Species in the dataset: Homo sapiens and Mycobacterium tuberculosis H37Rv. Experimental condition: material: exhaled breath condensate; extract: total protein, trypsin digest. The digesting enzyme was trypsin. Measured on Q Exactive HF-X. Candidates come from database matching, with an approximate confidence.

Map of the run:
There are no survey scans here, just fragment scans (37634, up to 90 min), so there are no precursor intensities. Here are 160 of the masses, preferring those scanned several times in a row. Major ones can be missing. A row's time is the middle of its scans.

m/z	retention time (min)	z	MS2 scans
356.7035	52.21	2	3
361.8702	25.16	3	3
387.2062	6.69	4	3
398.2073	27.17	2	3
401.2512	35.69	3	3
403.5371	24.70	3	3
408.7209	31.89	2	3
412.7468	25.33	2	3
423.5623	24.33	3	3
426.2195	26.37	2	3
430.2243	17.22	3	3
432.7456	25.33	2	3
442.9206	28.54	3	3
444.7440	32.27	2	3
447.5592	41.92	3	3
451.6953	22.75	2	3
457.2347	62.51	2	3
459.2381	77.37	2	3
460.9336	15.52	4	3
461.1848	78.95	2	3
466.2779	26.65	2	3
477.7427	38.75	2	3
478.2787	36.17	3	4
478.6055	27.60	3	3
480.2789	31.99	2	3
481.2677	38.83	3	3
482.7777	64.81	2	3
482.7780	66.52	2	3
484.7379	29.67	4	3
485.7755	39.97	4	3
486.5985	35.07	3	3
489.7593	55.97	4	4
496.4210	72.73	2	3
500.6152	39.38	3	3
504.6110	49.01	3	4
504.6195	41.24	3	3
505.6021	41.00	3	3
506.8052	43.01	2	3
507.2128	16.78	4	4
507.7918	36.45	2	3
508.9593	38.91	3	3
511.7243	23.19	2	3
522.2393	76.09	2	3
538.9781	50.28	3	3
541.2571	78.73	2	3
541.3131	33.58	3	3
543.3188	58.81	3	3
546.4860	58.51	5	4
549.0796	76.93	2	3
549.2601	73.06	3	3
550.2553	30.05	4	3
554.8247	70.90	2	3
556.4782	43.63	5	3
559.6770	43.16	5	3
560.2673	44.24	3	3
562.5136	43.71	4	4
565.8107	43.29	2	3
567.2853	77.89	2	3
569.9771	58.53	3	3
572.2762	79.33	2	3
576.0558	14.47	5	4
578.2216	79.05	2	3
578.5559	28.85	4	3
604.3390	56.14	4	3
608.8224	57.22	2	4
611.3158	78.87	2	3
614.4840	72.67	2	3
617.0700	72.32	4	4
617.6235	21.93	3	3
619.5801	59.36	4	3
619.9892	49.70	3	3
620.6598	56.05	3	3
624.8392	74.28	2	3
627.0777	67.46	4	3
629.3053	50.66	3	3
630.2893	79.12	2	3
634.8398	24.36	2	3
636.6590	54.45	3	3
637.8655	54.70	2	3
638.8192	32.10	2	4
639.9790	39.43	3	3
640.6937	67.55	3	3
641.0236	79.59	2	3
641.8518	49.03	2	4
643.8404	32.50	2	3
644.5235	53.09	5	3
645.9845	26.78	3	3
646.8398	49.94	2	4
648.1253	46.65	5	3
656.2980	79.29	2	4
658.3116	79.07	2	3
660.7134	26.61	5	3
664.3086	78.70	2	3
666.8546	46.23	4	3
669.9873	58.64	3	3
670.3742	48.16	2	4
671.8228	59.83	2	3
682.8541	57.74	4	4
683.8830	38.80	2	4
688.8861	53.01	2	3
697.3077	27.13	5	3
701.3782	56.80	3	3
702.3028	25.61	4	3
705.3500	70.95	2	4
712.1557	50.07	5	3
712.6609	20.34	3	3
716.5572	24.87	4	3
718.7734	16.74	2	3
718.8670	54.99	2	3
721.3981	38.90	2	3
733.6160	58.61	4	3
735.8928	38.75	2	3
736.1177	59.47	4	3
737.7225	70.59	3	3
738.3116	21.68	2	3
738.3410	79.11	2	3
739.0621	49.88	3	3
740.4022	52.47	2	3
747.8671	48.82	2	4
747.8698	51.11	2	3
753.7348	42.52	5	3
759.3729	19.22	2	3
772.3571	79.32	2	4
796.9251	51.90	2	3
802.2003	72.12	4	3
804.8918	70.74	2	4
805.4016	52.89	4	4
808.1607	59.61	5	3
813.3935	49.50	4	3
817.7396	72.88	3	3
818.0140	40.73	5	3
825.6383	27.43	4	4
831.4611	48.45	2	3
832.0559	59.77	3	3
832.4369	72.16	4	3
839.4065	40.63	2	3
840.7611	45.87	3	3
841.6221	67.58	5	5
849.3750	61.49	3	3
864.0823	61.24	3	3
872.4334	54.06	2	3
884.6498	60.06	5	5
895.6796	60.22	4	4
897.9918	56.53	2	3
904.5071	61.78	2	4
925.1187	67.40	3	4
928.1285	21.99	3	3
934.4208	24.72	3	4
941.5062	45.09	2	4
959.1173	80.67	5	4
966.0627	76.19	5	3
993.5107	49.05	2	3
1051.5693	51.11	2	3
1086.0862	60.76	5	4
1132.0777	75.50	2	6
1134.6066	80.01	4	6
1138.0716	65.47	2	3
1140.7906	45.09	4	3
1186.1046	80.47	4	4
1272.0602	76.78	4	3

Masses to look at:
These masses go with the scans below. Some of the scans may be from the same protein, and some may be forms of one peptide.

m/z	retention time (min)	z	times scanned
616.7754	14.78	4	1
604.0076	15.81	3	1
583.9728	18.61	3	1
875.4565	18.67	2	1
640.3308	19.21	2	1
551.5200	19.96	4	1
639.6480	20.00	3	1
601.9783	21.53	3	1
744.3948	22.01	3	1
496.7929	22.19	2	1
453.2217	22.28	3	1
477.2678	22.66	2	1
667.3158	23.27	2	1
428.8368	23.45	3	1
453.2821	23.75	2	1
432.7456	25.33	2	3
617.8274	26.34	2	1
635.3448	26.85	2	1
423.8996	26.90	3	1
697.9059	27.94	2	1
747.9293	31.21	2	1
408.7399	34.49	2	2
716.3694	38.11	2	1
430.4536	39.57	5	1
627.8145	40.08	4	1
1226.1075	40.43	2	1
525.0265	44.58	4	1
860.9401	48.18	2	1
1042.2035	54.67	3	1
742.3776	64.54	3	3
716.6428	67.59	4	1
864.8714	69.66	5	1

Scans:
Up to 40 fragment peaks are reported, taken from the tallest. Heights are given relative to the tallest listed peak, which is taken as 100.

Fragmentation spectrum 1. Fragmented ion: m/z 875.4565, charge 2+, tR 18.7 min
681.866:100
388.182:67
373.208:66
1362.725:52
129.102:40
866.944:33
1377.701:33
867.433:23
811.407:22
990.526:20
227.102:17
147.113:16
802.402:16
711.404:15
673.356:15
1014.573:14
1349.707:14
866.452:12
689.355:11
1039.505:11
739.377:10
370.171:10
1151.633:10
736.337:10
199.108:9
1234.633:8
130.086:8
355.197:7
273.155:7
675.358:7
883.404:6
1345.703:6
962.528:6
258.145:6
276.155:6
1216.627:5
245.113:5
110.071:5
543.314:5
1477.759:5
Fragment ions: y1+ = 147.11 | y2+ = 276.16 | y3+ = 373.21 | y5+ = 543.31 | y7+ = 711.40 | y9+ = 1014.57 | y10+ = 1151.63 | y12+ = 1362.73 | y12++ = 681.87 | y13+ = 1477.76 | y13++ = 739.38 | b3+ = 273.16 | b4+ = 388.18 | b7+ = 736.34 | b8+ = 883.40 | b9+ = 1039.51 | b13+ = 1377.70 | b13++ = 689.36 | b15++ = 802.40 | y1-H2O+ = 129.10 | y1-NH3+ = 130.09 | y2-H2O+ = 258.15 | y3-H2O+ = 355.20 | y12-NH3+ = 1345.70 | y12-NH3++ = 673.36 | b4-H2O+ = 370.17 | a13+ = 1349.71 | precursor-H2O++ = 866.45 | precursor-NH3++ = 866.94 | internal-PE-CO = 199.11 | internal-PE = 227.10 | Imm-H = 110.07
Leading candidate: SGKDPNHFRPAGLPEK 0.99
From: Serum amyloid A-1 protein (SAA1, P0DJI8)

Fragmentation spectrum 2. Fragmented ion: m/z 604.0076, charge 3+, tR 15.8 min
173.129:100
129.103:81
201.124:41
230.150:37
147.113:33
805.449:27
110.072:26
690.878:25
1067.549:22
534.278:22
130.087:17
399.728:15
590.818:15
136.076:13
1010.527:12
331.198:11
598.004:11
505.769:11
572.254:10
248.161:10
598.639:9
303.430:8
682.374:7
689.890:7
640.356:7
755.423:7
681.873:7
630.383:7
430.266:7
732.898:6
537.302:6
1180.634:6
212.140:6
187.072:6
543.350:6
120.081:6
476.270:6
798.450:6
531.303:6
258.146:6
Fragment ions: y1+ = 147.11 | y2+ = 248.16 | y4+ = 476.27 | y7+ = 798.45 | y7++ = 399.73 | y9+ = 1010.53 | y9++ = 505.77 | y10+ = 1067.55 | y10++ = 534.28 | y11+ = 1180.63 | y11++ = 590.82 | y12++ = 640.36 | y13++ = 690.88 | y15++ = 805.45 | y15+++ = 537.30 | b2+ = 201.12 | b4+ = 430.27 | b6+ = 630.38 | y1-H2O+ = 129.10 | y1-NH3+ = 130.09 | y2-H2O+ = 230.15 | y13-H2O++ = 681.87 | a2+ = 173.13 | precursor-H2O+++ = 598.00 | internal-KE = 258.15 | internal-TKT = 331.20 | Imm-H = 110.07 | y13-H2O++ iso1 = 682.37
Leading candidate: TVTKTVIGPDGHKEVTK 0.99
From: Fibrinogen alpha chain (FGA, P02671)

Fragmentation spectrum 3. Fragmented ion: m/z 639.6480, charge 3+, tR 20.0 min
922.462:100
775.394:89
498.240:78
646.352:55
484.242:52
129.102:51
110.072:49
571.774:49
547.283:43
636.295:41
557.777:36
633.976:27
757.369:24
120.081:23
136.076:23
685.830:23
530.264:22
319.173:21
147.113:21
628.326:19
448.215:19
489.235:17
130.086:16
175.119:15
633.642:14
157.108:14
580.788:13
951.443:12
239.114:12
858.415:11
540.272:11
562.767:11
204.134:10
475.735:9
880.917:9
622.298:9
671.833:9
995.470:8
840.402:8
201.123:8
Fragment ions: y1+ = 175.12 | y3+ = 319.17 | y4+ = 448.22 | y5+ = 547.28 | y6+ = 646.35 | y7+ = 775.39 | y8+ = 922.46 | y9++ = 530.26 | y10++ = 580.79 | y15++ = 880.92 | b5+ = 628.33 | b6+ = 757.37 | b7+ = 858.42 | b8+ = 995.47 | b8++ = 498.24 | b9++ = 571.77 | b10++ = 636.30 | b11++ = 685.83 | y1-H2O+ = 157.11 | b7-H2O+ = 840.40 | b8-H2O++ = 489.24 | b9-H2O++ = 562.77 | precursor-H2O+++ = 633.64 | precursor-NH3+++ = 633.98 | internal-TH = 239.11 | Imm-H = 110.07 | Imm-F = 120.08
Leading candidate: RPMKDETHFEVVESGR 0.99
From: von Willebrand factor (VWF, P04275)

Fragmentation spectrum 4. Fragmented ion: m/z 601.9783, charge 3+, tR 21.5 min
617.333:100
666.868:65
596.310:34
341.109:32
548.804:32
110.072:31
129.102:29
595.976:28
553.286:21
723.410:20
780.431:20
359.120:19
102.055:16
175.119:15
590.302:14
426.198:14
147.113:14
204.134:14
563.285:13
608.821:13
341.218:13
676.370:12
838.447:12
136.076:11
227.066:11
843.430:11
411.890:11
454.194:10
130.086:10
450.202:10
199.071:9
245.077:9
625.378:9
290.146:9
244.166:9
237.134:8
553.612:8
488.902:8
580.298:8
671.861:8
Fragment ions: y1+ = 147.11 | y2+ = 244.17 | y5+ = 625.38 | y8++ = 548.80 | y9++ = 617.33 | y10++ = 666.87 | y11++ = 723.41 | y12++ = 780.43 | b2+ = 245.08 | b3+ = 359.12 | y1-H2O+ = 129.10 | y1-NH3+ = 130.09 | y9-NH3++ = 608.82 | b2-H2O+ = 227.07 | b3-H2O+ = 341.11 | b4-H2O+ = 454.19 | a1+ = 102.06 | precursor-H2O+++ = 595.98 | precursor-NH3+++ = 596.31 | internal-VH = 237.13 | Imm-H = 110.07
Leading candidate: EDNLVHWERPQRPK 0.99
From: Pregnancy zone protein (PZP, P20742)

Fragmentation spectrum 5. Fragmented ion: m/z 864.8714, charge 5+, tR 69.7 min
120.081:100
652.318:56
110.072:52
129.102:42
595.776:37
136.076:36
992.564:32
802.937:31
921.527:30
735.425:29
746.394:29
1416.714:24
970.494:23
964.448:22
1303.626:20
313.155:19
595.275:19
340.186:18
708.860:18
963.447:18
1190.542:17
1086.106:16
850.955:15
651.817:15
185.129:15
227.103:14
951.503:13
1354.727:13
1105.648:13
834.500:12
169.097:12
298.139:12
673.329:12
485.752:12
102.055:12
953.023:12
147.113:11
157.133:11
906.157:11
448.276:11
Fragment ions: y1+ = 147.11 | y4+ = 448.28 | y7+ = 735.43 | y8+ = 834.50 | y9+ = 921.53 | y10+ = 992.56 | y11+ = 1105.65 | y21++ = 1086.11 | y26+++ = 906.16 | b12+ = 1354.73 | b13++ = 746.39 | b14++ = 802.94 | b17++ = 951.50 | y1-H2O+ = 129.10 | internal-LA-CO = 157.13 | internal-PA = 169.10 | internal-LA = 185.13 | internal-PAE = 298.14 | Imm-E = 102.06 | Imm-H = 110.07 | Imm-F = 120.08
Leading candidate: LLSHC(+119.00)LLVTLAAHLPAEFTPAVHASLDKFLASVSTVLTSK 0.35 or other 0.65
From: Hemoglobin subunit alpha (HBA1, P69905) (or a close relative), if the peptide is right

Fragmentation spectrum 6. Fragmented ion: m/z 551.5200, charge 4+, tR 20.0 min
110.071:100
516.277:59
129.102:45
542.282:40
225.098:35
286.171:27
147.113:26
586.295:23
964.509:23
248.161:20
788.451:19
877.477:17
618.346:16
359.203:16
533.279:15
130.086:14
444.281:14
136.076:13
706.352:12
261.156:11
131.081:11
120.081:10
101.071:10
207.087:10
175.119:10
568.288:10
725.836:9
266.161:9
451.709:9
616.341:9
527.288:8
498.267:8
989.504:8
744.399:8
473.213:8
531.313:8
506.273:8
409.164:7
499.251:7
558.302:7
Fragment ions: y1+ = 147.11 | y2+ = 248.16 | y4+ = 444.28 | y5+ = 531.31 | y6+ = 618.35 | y8+ = 788.45 | y10++ = 527.29 | b2+ = 266.16 | y1-H2O+ = 129.10 | y1-NH3+ = 130.09 | Imm-Q = 101.07 | Imm-H = 110.07 | Imm-Y = 136.08
Leading candidate: HKVYAC(+119.00)EVTHQGLSSPVTK 0.35 or other 0.65
From: Immunoglobulin kappa light chain (P0DOX7) (or a close relative), if the peptide is right

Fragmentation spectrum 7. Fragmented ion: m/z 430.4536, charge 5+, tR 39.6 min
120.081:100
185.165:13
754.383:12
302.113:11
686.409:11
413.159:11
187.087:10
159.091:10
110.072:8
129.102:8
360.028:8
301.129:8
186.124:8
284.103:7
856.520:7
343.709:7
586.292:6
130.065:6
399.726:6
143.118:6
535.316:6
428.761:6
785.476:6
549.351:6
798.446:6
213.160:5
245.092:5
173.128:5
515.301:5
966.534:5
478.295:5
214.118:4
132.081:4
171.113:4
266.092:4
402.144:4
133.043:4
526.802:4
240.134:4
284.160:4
Fragment ions: y4+ = 549.35 | y5+ = 686.41 | y5++ = 343.71 | y6+ = 785.48 | y7+ = 856.52 | y7++ = 428.76 | y8++ = 478.30 | y9++ = 535.32 | b2+ = 213.16 | b8+ = 798.45 | b8++ = 399.73 | b10+ = 966.53 | y1-H2O+ = 129.10 | y9-NH3++ = 526.80 | a2+ = 185.17 | internal-AV-CO = 143.12 | internal-AV = 171.11 | internal-NV-CO = 186.12 | internal-NV = 214.12 | Imm-H = 110.07 | Imm-F = 120.08
Leading candidate: VLDAVRGSPAINVAVHVFRK 0.90
From: Transthyretin (TTR, P02766)

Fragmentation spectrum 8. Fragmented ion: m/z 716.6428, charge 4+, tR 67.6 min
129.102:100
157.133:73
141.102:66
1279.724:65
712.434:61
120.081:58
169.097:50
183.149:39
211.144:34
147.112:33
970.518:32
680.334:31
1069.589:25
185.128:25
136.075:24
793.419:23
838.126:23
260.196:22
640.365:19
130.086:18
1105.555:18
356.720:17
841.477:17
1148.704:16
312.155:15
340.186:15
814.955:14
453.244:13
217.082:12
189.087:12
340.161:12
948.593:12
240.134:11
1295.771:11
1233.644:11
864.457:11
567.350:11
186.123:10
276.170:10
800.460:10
Fragment ions: y1+ = 147.11 | y2+ = 260.20 | y7+ = 948.59 | y9+ = 1148.70 | y10+ = 1295.77 | y13++ = 814.96 | b7+ = 680.33 | b8+ = 793.42 | b9+ = 864.46 | y1-H2O+ = 129.10 | y1-NH3+ = 130.09 | Imm-F = 120.08 | Imm-Y = 136.08
Leading candidate: GTHVDLGLASANVDFAFSLYK(+57.02)QLVLK 0.35 or other 0.65
From: Alpha-1-antichymotrypsin (SERPINA3, P01011), if the peptide is right

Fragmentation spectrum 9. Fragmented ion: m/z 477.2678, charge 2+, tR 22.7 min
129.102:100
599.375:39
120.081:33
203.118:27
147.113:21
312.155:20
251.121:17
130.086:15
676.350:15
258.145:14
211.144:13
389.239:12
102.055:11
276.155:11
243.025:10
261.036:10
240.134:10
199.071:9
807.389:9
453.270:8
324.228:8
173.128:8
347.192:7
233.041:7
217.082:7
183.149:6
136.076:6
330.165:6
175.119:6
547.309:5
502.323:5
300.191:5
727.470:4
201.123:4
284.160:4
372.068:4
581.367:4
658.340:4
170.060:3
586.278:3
Fragment ions: y1+ = 147.11 | y2+ = 276.16 | y3+ = 389.24 | y4+ = 502.32 | y5+ = 599.38 | y5++ = 300.19 | y6+ = 727.47 | y1-H2O+ = 129.10 | y1-NH3+ = 130.09 | y2-H2O+ = 258.15 | y5-H2O+ = 581.37 | a2+ = 199.07 | internal-PLI = 324.23 | internal-PLIE = 453.27 | Imm-E = 102.06
Leading candidate: (-17.03)-QDKPLIEK 0.99
From: Broad substrate specificity ATP-binding cassette transporter ABCG2 (ABCG2, Q9UNQ0)

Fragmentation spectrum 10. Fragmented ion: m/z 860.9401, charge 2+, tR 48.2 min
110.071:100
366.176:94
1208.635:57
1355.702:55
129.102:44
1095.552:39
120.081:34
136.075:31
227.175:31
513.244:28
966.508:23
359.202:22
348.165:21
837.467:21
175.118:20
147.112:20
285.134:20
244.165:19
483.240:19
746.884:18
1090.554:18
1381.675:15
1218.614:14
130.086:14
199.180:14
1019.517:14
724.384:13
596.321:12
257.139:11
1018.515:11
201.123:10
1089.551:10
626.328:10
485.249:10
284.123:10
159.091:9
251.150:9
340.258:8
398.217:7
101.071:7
Fragment ions: y1+ = 175.12 | y4+ = 483.24 | y5+ = 596.32 | y6+ = 724.38 | y7+ = 837.47 | y8+ = 966.51 | y9+ = 1095.55 | y10+ = 1208.64 | y11+ = 1355.70 | y12++ = 746.88 | b3+ = 366.18 | b4+ = 513.24 | b5+ = 626.33 | b3-H2O+ = 348.17 | a2+ = 201.12 | a4+ = 485.25 | internal-LH = 251.15 | internal-HF-CO = 257.14 | internal-HF = 285.13 | internal-LHF = 398.22 | Imm-Q = 101.07 | Imm-H = 110.07 | Imm-F = 120.08
Leading candidate: DLHFLEELQLGHNR 0.99
From: Insulin-like growth factor-binding protein complex acid labile subunit (IGFALS, P35858)

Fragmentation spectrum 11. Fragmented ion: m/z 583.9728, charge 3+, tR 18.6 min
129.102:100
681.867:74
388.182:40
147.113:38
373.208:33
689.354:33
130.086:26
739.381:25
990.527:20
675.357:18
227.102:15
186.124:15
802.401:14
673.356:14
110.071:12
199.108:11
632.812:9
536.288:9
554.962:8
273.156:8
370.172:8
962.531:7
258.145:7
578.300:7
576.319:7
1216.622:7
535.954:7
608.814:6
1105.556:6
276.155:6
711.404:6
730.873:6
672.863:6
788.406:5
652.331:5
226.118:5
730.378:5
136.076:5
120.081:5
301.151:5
The same neutral mass as scan 1, in a different charge state and at about the same time. Shared peaks include scan 1's b13++, b15++, y1+, y2+, y3+, y7+, y12++ and y13++.
Fragment ions: y1+ = 147.11 | y2+ = 276.16 | y3+ = 373.21 | y7+ = 711.40 | y10++ = 576.32 | y12++ = 681.87 | y13++ = 739.38 | y14+++ = 535.95 | y15+++ = 554.96 | b3+ = 273.16 | b4+ = 388.18 | b12++ = 632.81 | b13++ = 689.35 | b15++ = 802.40 | y1-H2O+ = 129.10 | y1-NH3+ = 130.09 | y2-H2O+ = 258.15 | y12-H2O++ = 672.86 | y12-NH3++ = 673.36 | y13-H2O++ = 730.38 | y13-NH3++ = 730.87 | b4-H2O+ = 370.17 | precursor-NH3+++ = 578.30 | internal-GK = 186.12 | internal-PE-CO = 199.11 | internal-PAG = 226.12 | internal-PE = 227.10 | internal-GKD = 301.15 | internal-PNHFR = 652.33 | Imm-H = 110.07 | Imm-F = 120.08 | y14+++ iso1 = 536.29
Leading candidate: SGKDPNHFRPAGLPEK 0.99
From: Serum amyloid A-1 protein (SAA1, P0DJI8)

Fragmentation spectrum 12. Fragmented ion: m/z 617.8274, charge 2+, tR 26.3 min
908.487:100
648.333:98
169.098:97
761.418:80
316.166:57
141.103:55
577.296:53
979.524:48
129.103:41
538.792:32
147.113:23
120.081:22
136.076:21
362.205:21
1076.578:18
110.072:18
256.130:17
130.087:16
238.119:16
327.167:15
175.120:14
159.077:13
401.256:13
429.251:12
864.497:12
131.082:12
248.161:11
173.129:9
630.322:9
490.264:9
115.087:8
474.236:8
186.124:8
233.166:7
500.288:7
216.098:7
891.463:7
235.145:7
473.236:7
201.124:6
Fragment ions: y1+ = 147.11 | y2+ = 248.16 | y3+ = 362.21 | y4+ = 490.26 | y5+ = 577.30 | y6+ = 648.33 | y7+ = 761.42 | y8+ = 908.49 | y9+ = 979.52 | y10+ = 1076.58 | y10++ = 538.79 | b2+ = 159.08 | b3+ = 256.13 | b4+ = 327.17 | b5+ = 474.24 | y1-H2O+ = 129.10 | y1-NH3+ = 130.09 | y4-NH3+ = 473.24 | y6-H2O+ = 630.32 | y8-NH3+ = 891.46 | b3-H2O+ = 238.12 | a2+ = 131.08 | internal-PA-CO = 141.10 | internal-PA = 169.10 | internal-SQ = 216.10 | internal-PAF = 316.17 | internal-PAFL = 429.25 | internal-PAFLA = 500.29 | Imm-F = 120.08
Leading candidate: ASPAFLASQNTK 0.99
From: Pregnancy zone protein (PZP, P20742)

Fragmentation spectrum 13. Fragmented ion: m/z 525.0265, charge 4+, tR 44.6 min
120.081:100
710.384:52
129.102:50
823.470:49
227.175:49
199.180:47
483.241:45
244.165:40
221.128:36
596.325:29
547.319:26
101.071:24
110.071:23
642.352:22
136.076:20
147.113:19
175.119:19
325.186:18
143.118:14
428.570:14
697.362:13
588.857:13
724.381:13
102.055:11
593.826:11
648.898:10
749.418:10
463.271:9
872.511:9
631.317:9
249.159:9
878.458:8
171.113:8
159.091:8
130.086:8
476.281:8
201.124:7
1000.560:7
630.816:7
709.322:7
Against scan 10, the neutral mass is about 376.21 Da heavier. Shared peaks include that scan's y1+, y4+, y5+ and y6+.
Fragment ions: y1+ = 175.12 | y4+ = 483.24 | y5+ = 596.33 | y6+ = 724.38 | b10++ = 630.82 | a2+ = 221.13 | Imm-Q = 101.07 | Imm-E = 102.06 | Imm-H = 110.07 | Imm-F = 120.08 | b10++ iso1 = 631.32
Leading candidate: TFKDLHFLEELQLGHNR 0.90
From: Insulin-like growth factor-binding protein complex acid labile subunit (IGFALS, P35858)

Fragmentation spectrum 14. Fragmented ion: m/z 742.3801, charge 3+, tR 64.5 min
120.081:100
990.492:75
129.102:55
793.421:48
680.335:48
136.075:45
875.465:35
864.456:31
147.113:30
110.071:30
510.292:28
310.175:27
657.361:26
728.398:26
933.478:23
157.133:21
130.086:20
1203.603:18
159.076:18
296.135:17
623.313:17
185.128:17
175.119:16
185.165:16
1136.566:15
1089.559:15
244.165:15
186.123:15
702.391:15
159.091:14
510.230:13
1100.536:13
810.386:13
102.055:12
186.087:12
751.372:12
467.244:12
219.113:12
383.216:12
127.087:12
Fragment ions: y1+ = 147.11 | y2+ = 310.18 | y4+ = 510.29 | y5+ = 657.36 | y6+ = 728.40 | y7+ = 875.47 | y8+ = 990.49 | y9+ = 1089.56 | y10+ = 1203.60 | b2+ = 159.08 | b3+ = 296.14 | b5+ = 510.23 | b6+ = 623.31 | b7+ = 680.34 | b8+ = 793.42 | b9+ = 864.46 | b12+ = 1136.57 | y1-H2O+ = 129.10 | y1-NH3+ = 130.09 | b10-H2O+ = 933.48 | b10-H2O++ = 467.24 | internal-LA-CO = 157.13 | internal-LA = 185.13 | internal-AN = 186.09 | internal-FA = 219.11 | Imm-H = 110.07 | Imm-F = 120.08 | Imm-Y = 136.08
Leading candidate: GTHVDLGLASANVDFAFSLYK 0.99
From: Alpha-1-antichymotrypsin (SERPINA3, P01011)

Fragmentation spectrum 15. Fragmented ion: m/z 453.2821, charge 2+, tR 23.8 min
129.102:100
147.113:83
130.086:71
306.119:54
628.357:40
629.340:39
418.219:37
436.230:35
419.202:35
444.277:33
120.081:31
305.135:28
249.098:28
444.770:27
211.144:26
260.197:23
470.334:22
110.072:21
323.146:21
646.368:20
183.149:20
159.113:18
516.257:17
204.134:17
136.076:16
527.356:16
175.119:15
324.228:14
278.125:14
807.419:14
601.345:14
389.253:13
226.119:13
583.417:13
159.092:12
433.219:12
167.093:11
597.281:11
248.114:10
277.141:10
Fragment ions: y1+ = 147.11 | y2+ = 260.20 | y4+ = 470.33 | y5+ = 583.42 | y6++ = 389.25 | b2+ = 323.15 | b3+ = 436.23 | b5+ = 646.37 | y1-H2O+ = 129.10 | y1-NH3+ = 130.09 | b2-H2O+ = 305.14 | b2-NH3+ = 306.12 | b3-H2O+ = 418.22 | b3-NH3+ = 419.20 | b4-NH3+ = 516.26 | b5-H2O+ = 628.36 | b5-NH3+ = 629.34 | precursor-H2O++ = 444.28 | precursor-NH3++ = 444.77 | internal-LP-CO = 183.15 | internal-LP = 211.14 | internal-LPL = 324.23 | Imm-H = 110.07
Leading candidate: QH(+57.02)LPLIK 0.90
From: Fibrinogen alpha chain (FGA, P02671)

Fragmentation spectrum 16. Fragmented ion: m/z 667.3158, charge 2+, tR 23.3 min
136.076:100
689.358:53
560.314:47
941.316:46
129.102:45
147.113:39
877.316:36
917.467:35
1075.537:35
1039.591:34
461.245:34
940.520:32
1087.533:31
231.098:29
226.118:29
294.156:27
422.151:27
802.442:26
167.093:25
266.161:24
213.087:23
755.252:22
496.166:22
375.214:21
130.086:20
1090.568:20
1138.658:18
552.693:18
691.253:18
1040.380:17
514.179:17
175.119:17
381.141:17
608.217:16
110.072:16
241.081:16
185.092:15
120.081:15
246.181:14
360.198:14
Fragment ions: y1+ = 175.12 | y3+ = 360.20 | y4+ = 461.25 | y5+ = 560.31 | y6+ = 689.36 | y7+ = 802.44 | y8+ = 917.47 | y10+ = 1075.54 | b2-H2O+ = 241.08 | b5-H2O+ = 514.18 | a2+ = 231.10
Leading candidate: EEGTDLEVTANR 0.99
From: Pregnancy zone protein (PZP, P20742)

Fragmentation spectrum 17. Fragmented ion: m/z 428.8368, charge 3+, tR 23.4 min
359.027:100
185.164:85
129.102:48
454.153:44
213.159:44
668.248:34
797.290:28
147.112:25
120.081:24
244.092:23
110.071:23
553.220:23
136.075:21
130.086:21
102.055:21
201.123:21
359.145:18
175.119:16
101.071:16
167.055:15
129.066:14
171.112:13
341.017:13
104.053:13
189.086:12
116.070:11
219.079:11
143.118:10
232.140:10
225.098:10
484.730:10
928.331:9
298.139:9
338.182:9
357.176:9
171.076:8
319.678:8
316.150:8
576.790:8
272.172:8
Fragment ions: y1+ = 175.12 | y2+ = 232.14 | y3+ = 454.15 | y4+ = 553.22 | y5+ = 668.25 | y6+ = 797.29 | y7+ = 928.33 | b2+ = 171.11 | b4+ = 357.18 | a2+ = 143.12 | internal-GAD = 244.09 | Imm-E = 102.06 | Imm-M = 104.05
Leading candidate: LGADMEDVC(+119.00)GR 0.90
From: Apolipoprotein E (APOE, P02649)

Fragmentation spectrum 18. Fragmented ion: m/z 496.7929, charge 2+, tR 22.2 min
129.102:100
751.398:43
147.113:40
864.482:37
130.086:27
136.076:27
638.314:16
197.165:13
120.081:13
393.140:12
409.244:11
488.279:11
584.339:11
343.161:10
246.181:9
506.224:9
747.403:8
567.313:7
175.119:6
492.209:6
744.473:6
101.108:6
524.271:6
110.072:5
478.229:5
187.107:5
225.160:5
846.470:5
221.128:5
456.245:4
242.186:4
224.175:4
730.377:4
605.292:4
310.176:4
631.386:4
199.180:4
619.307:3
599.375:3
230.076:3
Fragment ions: y1+ = 147.11 | y2+ = 246.18 | y3+ = 409.24 | y4+ = 524.27 | y5+ = 638.31 | y6+ = 751.40 | y7+ = 864.48 | b2+ = 242.19 | b5+ = 584.34 | b6+ = 747.40 | b7+ = 846.47 | y1-H2O+ = 129.10 | y1-NH3+ = 130.09 | b2-H2O+ = 224.18 | b2-NH3+ = 225.16 | b5-NH3+ = 567.31 | b6-NH3+ = 730.38 | a1+ = 101.11 | precursor-NH3++ = 488.28 | internal-ND = 230.08 | internal-IND = 343.16 | internal-NDY = 393.14 | internal-LIND = 456.25 | internal-NDYV = 492.21 | internal-INDY = 506.22 | Imm-Y = 136.08
Leading candidate: KLINDYVK 0.99
From: Alpha-1-antichymotrypsin (SERPINA3, P01011)

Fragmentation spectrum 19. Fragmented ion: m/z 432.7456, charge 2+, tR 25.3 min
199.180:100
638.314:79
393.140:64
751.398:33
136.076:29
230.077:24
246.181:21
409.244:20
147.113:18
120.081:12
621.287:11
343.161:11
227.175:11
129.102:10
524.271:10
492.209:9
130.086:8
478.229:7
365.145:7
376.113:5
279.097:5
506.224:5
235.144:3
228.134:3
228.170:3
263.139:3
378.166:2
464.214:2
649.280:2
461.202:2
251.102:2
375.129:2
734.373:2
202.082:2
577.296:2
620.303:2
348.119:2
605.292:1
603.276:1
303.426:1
Relative to scan 18, the neutral mass is about 128.09 Da lighter. Shared peaks include scan 18's y1+, y2+, y3+, y4+, y5+ and y6+.
Fragment ions: y1+ = 147.11 | y2+ = 246.18 | y3+ = 409.24 | y4+ = 524.27 | y5+ = 638.31 | y6+ = 751.40 | b2+ = 227.18 | y1-H2O+ = 129.10 | y1-NH3+ = 130.09 | y2-H2O+ = 228.17 | y5-H2O+ = 620.30 | y5-NH3+ = 621.29 | y6-NH3+ = 734.37 | a2+ = 199.18 | internal-ND-CO = 202.08 | internal-IN = 228.13 | internal-ND = 230.08 | internal-YV-CO = 235.14 | internal-DY-CO = 251.10 | internal-YV = 263.14 | internal-DY = 279.10 | internal-IND = 343.16 | internal-DYV = 378.17 | internal-NDY = 393.14 | internal-NDYV = 492.21 | internal-INDY = 506.22 | Imm-Y = 136.08
Leading candidate: LINDYVK 0.99
From: Alpha-1-antichymotrypsin (SERPINA3, P01011)

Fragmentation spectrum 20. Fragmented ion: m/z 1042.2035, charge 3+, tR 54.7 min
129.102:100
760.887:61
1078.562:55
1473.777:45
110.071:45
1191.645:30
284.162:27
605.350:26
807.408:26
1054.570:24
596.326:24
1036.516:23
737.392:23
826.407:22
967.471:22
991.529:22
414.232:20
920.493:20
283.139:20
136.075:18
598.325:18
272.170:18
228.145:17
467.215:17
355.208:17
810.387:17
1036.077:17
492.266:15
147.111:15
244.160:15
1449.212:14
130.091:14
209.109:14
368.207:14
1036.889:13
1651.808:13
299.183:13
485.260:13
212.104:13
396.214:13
Fragment ions: y1+ = 147.11 | y3+ = 355.21 | y4+ = 492.27 | y5+ = 605.35 | y7+ = 807.41 | y8+ = 920.49 | y9+ = 991.53 | y10+ = 1078.56 | y14+ = 1473.78 | y14++ = 737.39 | y28++ = 1449.21 | b4+ = 414.23 | b12+ = 1191.65 | b12++ = 596.33 | b15++ = 760.89 | b16+ = 1651.81 | b16++ = 826.41 | b19++ = 967.47 | y1-H2O+ = 129.10 | precursor-NH3+++ = 1036.52 | internal-PN = 212.10 | internal-PNA = 283.14 | Imm-H = 110.07
Leading candidate: KVADALTNAVAHVDDMPNALSALSDLHAHK 0.99
From: Hemoglobin subunit alpha (HBA1, P69905) (or a close relative)

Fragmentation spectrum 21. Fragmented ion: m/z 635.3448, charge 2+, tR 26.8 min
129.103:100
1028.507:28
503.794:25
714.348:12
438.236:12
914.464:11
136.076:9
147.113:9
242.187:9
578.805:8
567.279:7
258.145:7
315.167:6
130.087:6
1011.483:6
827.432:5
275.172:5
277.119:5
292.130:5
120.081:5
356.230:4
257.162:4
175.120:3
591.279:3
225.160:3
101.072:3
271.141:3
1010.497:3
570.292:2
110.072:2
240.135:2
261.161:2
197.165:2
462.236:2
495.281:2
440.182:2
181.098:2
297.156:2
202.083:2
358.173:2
Fragment ions: y1+ = 147.11 | y2+ = 275.17 | y3+ = 438.24 | y4+ = 567.28 | y5+ = 714.35 | y6+ = 827.43 | y7+ = 914.46 | y8+ = 1028.51 | y9++ = 578.81 | b2+ = 242.19 | b3+ = 356.23 | y1-H2O+ = 129.10 | y1-NH3+ = 130.09 | y2-H2O+ = 257.16 | y2-NH3+ = 258.15 | y8-H2O+ = 1010.50 | y8-NH3+ = 1011.48 | y9-NH3++ = 570.29 | b2-NH3+ = 225.16 | internal-NS = 202.08 | internal-LF = 261.16 | internal-FE = 277.12 | internal-YQ = 292.13 | internal-NSL-H2O = 297.16 | internal-NSL = 315.17 | internal-FEY = 440.18 | internal-NSLF = 462.24 | Imm-Q = 101.07 | Imm-F = 120.08 | Imm-Y = 136.08
Leading candidate: LKNSLFEYQK 0.99
From: Fibrinogen alpha chain (FGA, P02671)

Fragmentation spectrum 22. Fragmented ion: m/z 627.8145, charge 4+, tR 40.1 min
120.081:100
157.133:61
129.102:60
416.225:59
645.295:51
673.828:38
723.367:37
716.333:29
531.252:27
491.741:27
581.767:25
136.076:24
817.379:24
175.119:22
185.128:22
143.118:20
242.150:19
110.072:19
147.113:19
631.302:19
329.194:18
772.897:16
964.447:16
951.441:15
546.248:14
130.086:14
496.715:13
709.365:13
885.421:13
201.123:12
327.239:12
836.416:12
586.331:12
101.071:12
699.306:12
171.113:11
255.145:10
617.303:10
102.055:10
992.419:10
Fragment ions: y1+ = 175.12 | y3+ = 329.19 | y4+ = 416.23 | y5+ = 531.25 | y6+ = 645.30 | y7+ = 716.33 | y8+ = 817.38 | y9+ = 964.45 | b2+ = 185.13 | b3+ = 242.15 | b12++ = 673.83 | b13++ = 723.37 | b14++ = 772.90 | y2-NH3+ = 255.15 | y7-NH3+ = 699.31 | a2+ = 157.13 | internal-LG-CO = 143.12 | internal-LG = 171.11 | internal-IS = 201.12 | Imm-E = 102.06 | Imm-H = 110.07 | Imm-F = 120.08
Leading candidate: ALGISPFHEH(+57.02)AEVVFTANDSGPR 0.30 or ALGISPFH(+57.02)EHAEVVFTANDSGPR 0.30 or ALGISPFHEHAE(+57.02)VVFTANDSGPR 0.05 or ALGISPFHE(+57.02)HAEVVFTANDSGPR 0.05 or other 0.30
The site of the modification is ambiguous.
From: Transthyretin (TTR, P02766), if the peptide is right

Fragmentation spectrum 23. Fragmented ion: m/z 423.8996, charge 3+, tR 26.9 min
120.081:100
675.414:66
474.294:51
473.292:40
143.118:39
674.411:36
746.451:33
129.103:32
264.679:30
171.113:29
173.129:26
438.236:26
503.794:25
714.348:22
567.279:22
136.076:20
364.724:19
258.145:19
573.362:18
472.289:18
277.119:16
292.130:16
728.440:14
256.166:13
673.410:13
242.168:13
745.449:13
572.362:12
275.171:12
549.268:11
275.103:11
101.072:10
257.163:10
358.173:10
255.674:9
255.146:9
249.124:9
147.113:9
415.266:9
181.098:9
The same neutral mass as scan 21, in a different charge state and at about the same time. Recurring here: that scan's y1+, y2+, y3+, y4+ and y5+.
Fragment ions: y1+ = 147.11 | y2+ = 275.17 | y3+ = 438.24 | y4+ = 567.28 | y5+ = 714.35 | y1-H2O+ = 129.10 | y2-H2O+ = 257.16 | y2-NH3+ = 258.15 | y4-H2O+ = 549.27 | Imm-Q = 101.07 | Imm-F = 120.08 | Imm-Y = 136.08
Leading candidate: LKNSLFEYQK 0.99
From: Fibrinogen alpha chain (FGA, P02671)

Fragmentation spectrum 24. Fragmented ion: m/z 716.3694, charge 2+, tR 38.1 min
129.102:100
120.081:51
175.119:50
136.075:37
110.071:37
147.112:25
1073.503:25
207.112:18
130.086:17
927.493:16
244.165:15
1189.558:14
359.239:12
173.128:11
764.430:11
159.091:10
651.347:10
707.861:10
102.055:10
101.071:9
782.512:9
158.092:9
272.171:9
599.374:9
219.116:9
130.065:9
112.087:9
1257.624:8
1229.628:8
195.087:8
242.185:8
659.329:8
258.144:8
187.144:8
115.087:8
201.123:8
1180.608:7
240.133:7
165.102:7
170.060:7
Fragment ions: y1+ = 175.12 | y3+ = 359.24 | y5+ = 651.35 | y6+ = 764.43 | b8+ = 1073.50 | b10+ = 1257.62 | y1-NH3+ = 158.09 | precursor-NH3++ = 707.86 | Imm-E = 102.06 | Imm-R-NH3 = 112.09 | Imm-F = 120.08 | Imm-Y = 136.08
Leading candidate: FMNKFIYEIAR 0.30 or other 0.70
From: Alpha-fetoprotein (AFP, P02771), if the peptide is right

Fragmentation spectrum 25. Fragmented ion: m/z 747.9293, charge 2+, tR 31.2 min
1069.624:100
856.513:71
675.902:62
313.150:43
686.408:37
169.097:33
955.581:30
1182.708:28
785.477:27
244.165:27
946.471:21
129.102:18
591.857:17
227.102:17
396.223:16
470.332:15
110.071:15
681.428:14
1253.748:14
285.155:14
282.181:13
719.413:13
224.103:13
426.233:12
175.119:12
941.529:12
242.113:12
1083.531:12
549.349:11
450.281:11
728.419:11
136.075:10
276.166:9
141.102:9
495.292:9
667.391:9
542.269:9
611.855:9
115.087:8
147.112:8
Against scan 7, this peptide measures about 653.39 Da lighter. The peaks in common include that scan's y4+, y5+, y6+ and y7+. Moved by the same mass: scan 7's b10+ to 313.15 (b4+ here).
Fragment ions: y1+ = 147.11 | y3+ = 450.28 | y4+ = 549.35 | y5+ = 686.41 | y6+ = 785.48 | y7+ = 856.51 | y8+ = 955.58 | y9+ = 1069.62 | y10+ = 1182.71 | y10++ = 591.86 | y11+ = 1253.75 | y12++ = 675.90 | y13++ = 719.41 | b3+ = 242.11 | b4+ = 313.15 | b5+ = 426.23 | y1-H2O+ = 129.10 | y12-NH3++ = 667.39 | b3-H2O+ = 224.10 | a4+ = 285.16 | internal-PA-CO = 141.10 | internal-PA = 169.10 | internal-PAI = 282.18 | internal-PAIN = 396.22 | internal-PAINV = 495.29 | Imm-H = 110.07
Leading candidate: GSPAINVAVHVFRK 0.99
From: Transthyretin (TTR, P02766)

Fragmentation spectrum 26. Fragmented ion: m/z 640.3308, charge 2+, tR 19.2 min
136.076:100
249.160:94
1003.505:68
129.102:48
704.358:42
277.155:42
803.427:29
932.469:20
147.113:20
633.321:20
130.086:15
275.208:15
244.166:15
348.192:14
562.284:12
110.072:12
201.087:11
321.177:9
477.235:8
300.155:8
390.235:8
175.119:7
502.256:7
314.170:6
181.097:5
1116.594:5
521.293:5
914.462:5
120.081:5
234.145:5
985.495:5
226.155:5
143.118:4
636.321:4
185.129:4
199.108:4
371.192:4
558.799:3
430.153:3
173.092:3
Fragment ions: y1+ = 147.11 | y2+ = 275.21 | y3+ = 390.24 | y5+ = 562.28 | y6+ = 633.32 | y7+ = 704.36 | y8+ = 803.43 | y9+ = 932.47 | y10+ = 1003.51 | y10++ = 502.26 | y11+ = 1116.59 | y11++ = 558.80 | b2+ = 277.16 | b3+ = 348.19 | b4+ = 477.24 | y1-H2O+ = 129.10 | y1-NH3+ = 130.09 | y9-H2O+ = 914.46 | y10-H2O+ = 985.50 | a2+ = 249.16 | internal-AE-CO = 173.09 | internal-LA = 185.13 | internal-AE = 201.09 | internal-AEV = 300.16 | internal-LAE = 314.17 | internal-AEVA = 371.19 | Imm-Y = 136.08
Leading candidate: YLAEVAAGDDKK 0.99
From: 14-3-3 protein zeta/delta (YWHAZ, P63104)

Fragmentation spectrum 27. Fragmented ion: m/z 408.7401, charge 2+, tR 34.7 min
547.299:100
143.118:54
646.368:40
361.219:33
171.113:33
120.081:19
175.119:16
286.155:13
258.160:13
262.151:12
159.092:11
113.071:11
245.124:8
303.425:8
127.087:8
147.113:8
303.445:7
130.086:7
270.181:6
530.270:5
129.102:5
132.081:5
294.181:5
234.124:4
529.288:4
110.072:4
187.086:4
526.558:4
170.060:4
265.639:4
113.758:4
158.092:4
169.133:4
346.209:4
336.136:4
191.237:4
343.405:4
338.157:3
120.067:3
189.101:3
Fragment ions: y1+ = 175.12 | y2+ = 262.15 | y3+ = 361.22 | y4+ = 547.30 | y5+ = 646.37 | b2+ = 171.11 | b3+ = 270.18 | y1-NH3+ = 158.09 | y2-NH3+ = 245.12 | y4-H2O+ = 529.29 | y4-NH3+ = 530.27 | y4-NH3++ = 265.64 | a2+ = 143.12 | internal-VW-CO = 258.16 | internal-VW = 286.16 | Imm-W = 159.09
Leading candidate: GLVWVSR 0.80 or other 0.20
From: Immunoglobulin heavy variable 3-74 (IGHV3-74, A0A0B4J1X5), if the peptide is right

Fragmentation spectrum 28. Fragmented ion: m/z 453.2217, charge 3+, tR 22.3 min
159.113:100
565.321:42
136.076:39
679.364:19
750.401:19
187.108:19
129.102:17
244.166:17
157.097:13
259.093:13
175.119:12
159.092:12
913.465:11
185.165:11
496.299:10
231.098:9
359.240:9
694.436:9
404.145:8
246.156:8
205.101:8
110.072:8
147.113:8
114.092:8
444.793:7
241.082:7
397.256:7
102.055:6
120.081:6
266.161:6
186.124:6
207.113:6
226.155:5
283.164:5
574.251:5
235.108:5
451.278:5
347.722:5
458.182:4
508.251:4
Fragment ions: none made
Leading candidate: unknown

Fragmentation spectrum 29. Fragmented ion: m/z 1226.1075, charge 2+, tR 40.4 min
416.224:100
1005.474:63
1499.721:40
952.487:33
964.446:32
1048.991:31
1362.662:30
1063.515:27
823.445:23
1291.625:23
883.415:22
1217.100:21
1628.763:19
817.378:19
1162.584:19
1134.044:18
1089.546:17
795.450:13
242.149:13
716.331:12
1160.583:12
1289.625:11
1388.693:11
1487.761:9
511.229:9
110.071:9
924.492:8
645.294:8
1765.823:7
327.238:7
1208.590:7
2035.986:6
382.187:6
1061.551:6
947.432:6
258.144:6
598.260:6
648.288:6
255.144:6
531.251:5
Fragment ions: y4+ = 416.22 | y5+ = 531.25 | y6+ = 645.29 | y7+ = 716.33 | y8+ = 817.38 | y9+ = 964.45 | y10+ = 1063.52 | y11+ = 1162.58 | y12+ = 1291.63 | y13+ = 1362.66 | y14+ = 1499.72 | y15+ = 1628.76 | y16+ = 1765.82 | y16++ = 883.42 | y18++ = 1005.47 | y19++ = 1048.99 | y21++ = 1134.04 | b3+ = 242.15 | b8+ = 823.45 | b9+ = 952.49 | b10+ = 1089.55 | b11+ = 1160.58 | b12+ = 1289.63 | b13+ = 1388.69 | b14+ = 1487.76 | b19+ = 2035.99 | y2-NH3+ = 255.14 | a8+ = 795.45 | a9+ = 924.49 | a10+ = 1061.55 | precursor-H2O++ = 1217.10 | internal-GIS = 258.14 | internal-PFH = 382.19 | internal-PFHE = 511.23 | internal-PFHEH = 648.29 | Imm-H = 110.07
Leading candidate: ALGISPFHEHAEVVFTANDSGPR 0.99
From: Transthyretin (TTR, P02766)

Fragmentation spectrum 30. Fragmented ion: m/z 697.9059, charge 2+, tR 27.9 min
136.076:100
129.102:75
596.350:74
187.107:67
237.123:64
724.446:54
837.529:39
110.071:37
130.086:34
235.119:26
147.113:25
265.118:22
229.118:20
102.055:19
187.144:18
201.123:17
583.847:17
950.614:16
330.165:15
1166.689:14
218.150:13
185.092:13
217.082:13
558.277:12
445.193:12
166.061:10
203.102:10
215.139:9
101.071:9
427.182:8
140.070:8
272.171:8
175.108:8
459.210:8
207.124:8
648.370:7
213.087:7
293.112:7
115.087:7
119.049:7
Fragment ions: y2+ = 272.17 | y5+ = 596.35 | y6+ = 724.45 | y7+ = 837.53 | y8+ = 950.61 | y10+ = 1166.69 | y10++ = 583.85 | y11++ = 648.37 | b2+ = 229.12 | b4+ = 445.19 | b5+ = 558.28 | b4-H2O+ = 427.18 | a2+ = 201.12 | internal-SEL = 330.17 | internal-ESEL = 459.21 | Imm-E = 102.06
Leading candidate: VESELIKPINPR 0.99
From: Vitamin K-dependent protein S (PROS1, P07225)

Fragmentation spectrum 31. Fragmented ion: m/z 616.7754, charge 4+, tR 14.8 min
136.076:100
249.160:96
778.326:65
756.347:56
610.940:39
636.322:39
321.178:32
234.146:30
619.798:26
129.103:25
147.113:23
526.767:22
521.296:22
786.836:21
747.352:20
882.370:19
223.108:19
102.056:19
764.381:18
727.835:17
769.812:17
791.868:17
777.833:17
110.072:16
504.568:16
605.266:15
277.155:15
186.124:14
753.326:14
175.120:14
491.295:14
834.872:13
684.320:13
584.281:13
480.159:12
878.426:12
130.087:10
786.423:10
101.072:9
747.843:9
Fragment ions: y1+ = 175.12 | y4+ = 491.30 | y7+ = 786.42 | y9++ = 526.77 | y10++ = 584.28 | y11++ = 619.80 | y12++ = 684.32 | y13++ = 727.84 | y14++ = 756.35 | y14+++ = 504.57 | y15++ = 791.87 | b6+ = 753.33 | b7+ = 882.37 | a2+ = 223.11 | Imm-E = 102.06 | Imm-H = 110.07 | Imm-Y = 136.08
Leading candidate: SYK(+57.02)MADEAGSEADHEGTHSTKR 0.65 or SYKMAD(+57.02)EAGSEADHEGTHSTKR 0.05 or other 0.30
The site of the modification is ambiguous.
From: Fibrinogen alpha chain (FGA, P02671), if the peptide is right

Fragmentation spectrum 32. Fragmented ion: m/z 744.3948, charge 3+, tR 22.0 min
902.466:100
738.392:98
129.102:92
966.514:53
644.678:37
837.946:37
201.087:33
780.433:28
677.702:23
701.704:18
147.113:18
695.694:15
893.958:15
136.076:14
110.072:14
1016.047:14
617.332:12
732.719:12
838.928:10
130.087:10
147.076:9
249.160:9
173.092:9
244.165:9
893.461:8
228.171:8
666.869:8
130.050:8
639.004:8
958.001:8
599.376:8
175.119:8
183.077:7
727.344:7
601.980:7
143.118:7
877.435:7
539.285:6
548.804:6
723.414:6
Against scan 4, the neutral mass is about 427.25 Da heavier. Recurring here: scan 4's y1+, y2+, y8++, y9++, y10++, y11++ and y12++.
Fragment ions: y1+ = 147.11 | y2+ = 244.17 | y8++ = 548.80 | y9++ = 617.33 | y10++ = 666.87 | y11++ = 723.41 | y12++ = 780.43 | y13++ = 837.95 | y14++ = 902.47 | y15++ = 966.51 | y15+++ = 644.68 | y16++ = 1016.05 | y16+++ = 677.70 | b2+ = 201.09 | y1-H2O+ = 129.10 | y1-NH3+ = 130.09 | y14-H2O++ = 893.46 | y14-NH3++ = 893.96 | y15-NH3++ = 958.00 | b2-H2O+ = 183.08 | b5-H2O+ = 539.29 | a2+ = 173.09 | precursor-H2O+++ = 738.39 | internal-VK = 228.17 | Imm-H = 110.07
Leading candidate: EAVKEDNLVHWERPQRPK 0.99
From: Pregnancy zone protein (PZP, P20742)

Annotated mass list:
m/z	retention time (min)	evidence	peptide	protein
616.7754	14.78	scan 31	SYK(+57.02)MADEAGSEADHEGTHSTKR (uncertain)	FGA, if the peptide is right
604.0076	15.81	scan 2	TVTKTVIGPDGHKEVTK	FGA
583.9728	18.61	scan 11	SGKDPNHFRPAGLPEK	SAA1
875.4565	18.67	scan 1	SGKDPNHFRPAGLPEK	SAA1
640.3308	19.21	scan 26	YLAEVAAGDDKK	YWHAZ
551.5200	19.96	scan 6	HKVYAC(+119.00)EVTHQGLSSPVTK (only a guess)	Immunoglobulin kappa light chain (P0DOX7) (or a close relative), if the peptide is right
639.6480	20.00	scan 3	RPMKDETHFEVVESGR	VWF
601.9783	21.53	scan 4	EDNLVHWERPQRPK	PZP
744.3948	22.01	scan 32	EAVKEDNLVHWERPQRPK	PZP
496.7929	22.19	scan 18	KLINDYVK	SERPINA3
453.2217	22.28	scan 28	unknown	-
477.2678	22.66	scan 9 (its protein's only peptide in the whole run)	(-17.03)-QDKPLIEK	ABCG2 (rests on one peptide)
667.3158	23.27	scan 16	EEGTDLEVTANR	PZP
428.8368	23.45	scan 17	LGADMEDVC(+119.00)GR	APOE
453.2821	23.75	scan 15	QH(+57.02)LPLIK	FGA
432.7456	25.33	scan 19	LINDYVK	SERPINA3
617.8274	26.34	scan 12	ASPAFLASQNTK	PZP
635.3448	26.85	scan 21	LKNSLFEYQK	FGA
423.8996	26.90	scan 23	LKNSLFEYQK	FGA
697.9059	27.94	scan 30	VESELIKPINPR	PROS1
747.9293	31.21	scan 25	GSPAINVAVHVFRK	TTR
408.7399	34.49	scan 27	GLVWVSR (uncertain)	IGHV3-74, if the peptide is right
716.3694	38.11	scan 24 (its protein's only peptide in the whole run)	FMNKFIYEIAR (only a guess)	AFP, if the peptide is right (rests on one peptide)
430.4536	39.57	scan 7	VLDAVRGSPAINVAVHVFRK	TTR
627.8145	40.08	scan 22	ALGISPFHEH(+57.02)AEVVFTANDSGPR (only a guess)	TTR, if the peptide is right
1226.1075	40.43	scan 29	ALGISPFHEHAEVVFTANDSGPR	TTR
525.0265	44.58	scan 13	TFKDLHFLEELQLGHNR	IGFALS
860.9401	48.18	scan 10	DLHFLEELQLGHNR	IGFALS
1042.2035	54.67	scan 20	KVADALTNAVAHVDDMPNALSALSDLHAHK	HBA1 (or a close relative)
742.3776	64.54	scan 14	GTHVDLGLASANVDFAFSLYK	SERPINA3
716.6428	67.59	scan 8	GTHVDLGLASANVDFAFSLYK(+57.02)QLVLK (only a guess)	SERPINA3, if the peptide is right
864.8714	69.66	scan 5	LLSHC(+119.00)LLVTLAAHLPAEFTPAVHASLDKFLASVSTVLTSK (only a guess)	HBA1 (or a close relative), if the peptide is right

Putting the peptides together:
- Scans 2, 15, 21 and 23: 3 peptides of Fibrinogen alpha chain (FGA, P02671). These scans cover residues 88-97, 219-225 and 464-480 of its 866 residues. Scan 31 may belong here too.
- Scans 4, 12, 16 and 32: 4 peptides of Pregnancy zone protein (PZP, P20742). These scans cover residues 324-335, 836-847 and 1179-1196 of its 1482 residues.
- Scans 7, 25 and 29: 3 peptides of Transthyretin (TTR, P02766). These scans cover residues 36-55 and 101-123 of its 147 residues. Scan 22 may belong here too.
- Scans 10 and 13: 2 peptides of Insulin-like growth factor-binding protein complex acid labile subunit (IGFALS, P35858). These scans cover residues 309-325 of its 605 residues.
- Scans 14, 18 and 19: 3 peptides of Alpha-1-antichymotrypsin (SERPINA3, P01011). These scans cover residues 42-62 and 178-185 of its 423 residues. Scan 8 may belong here too.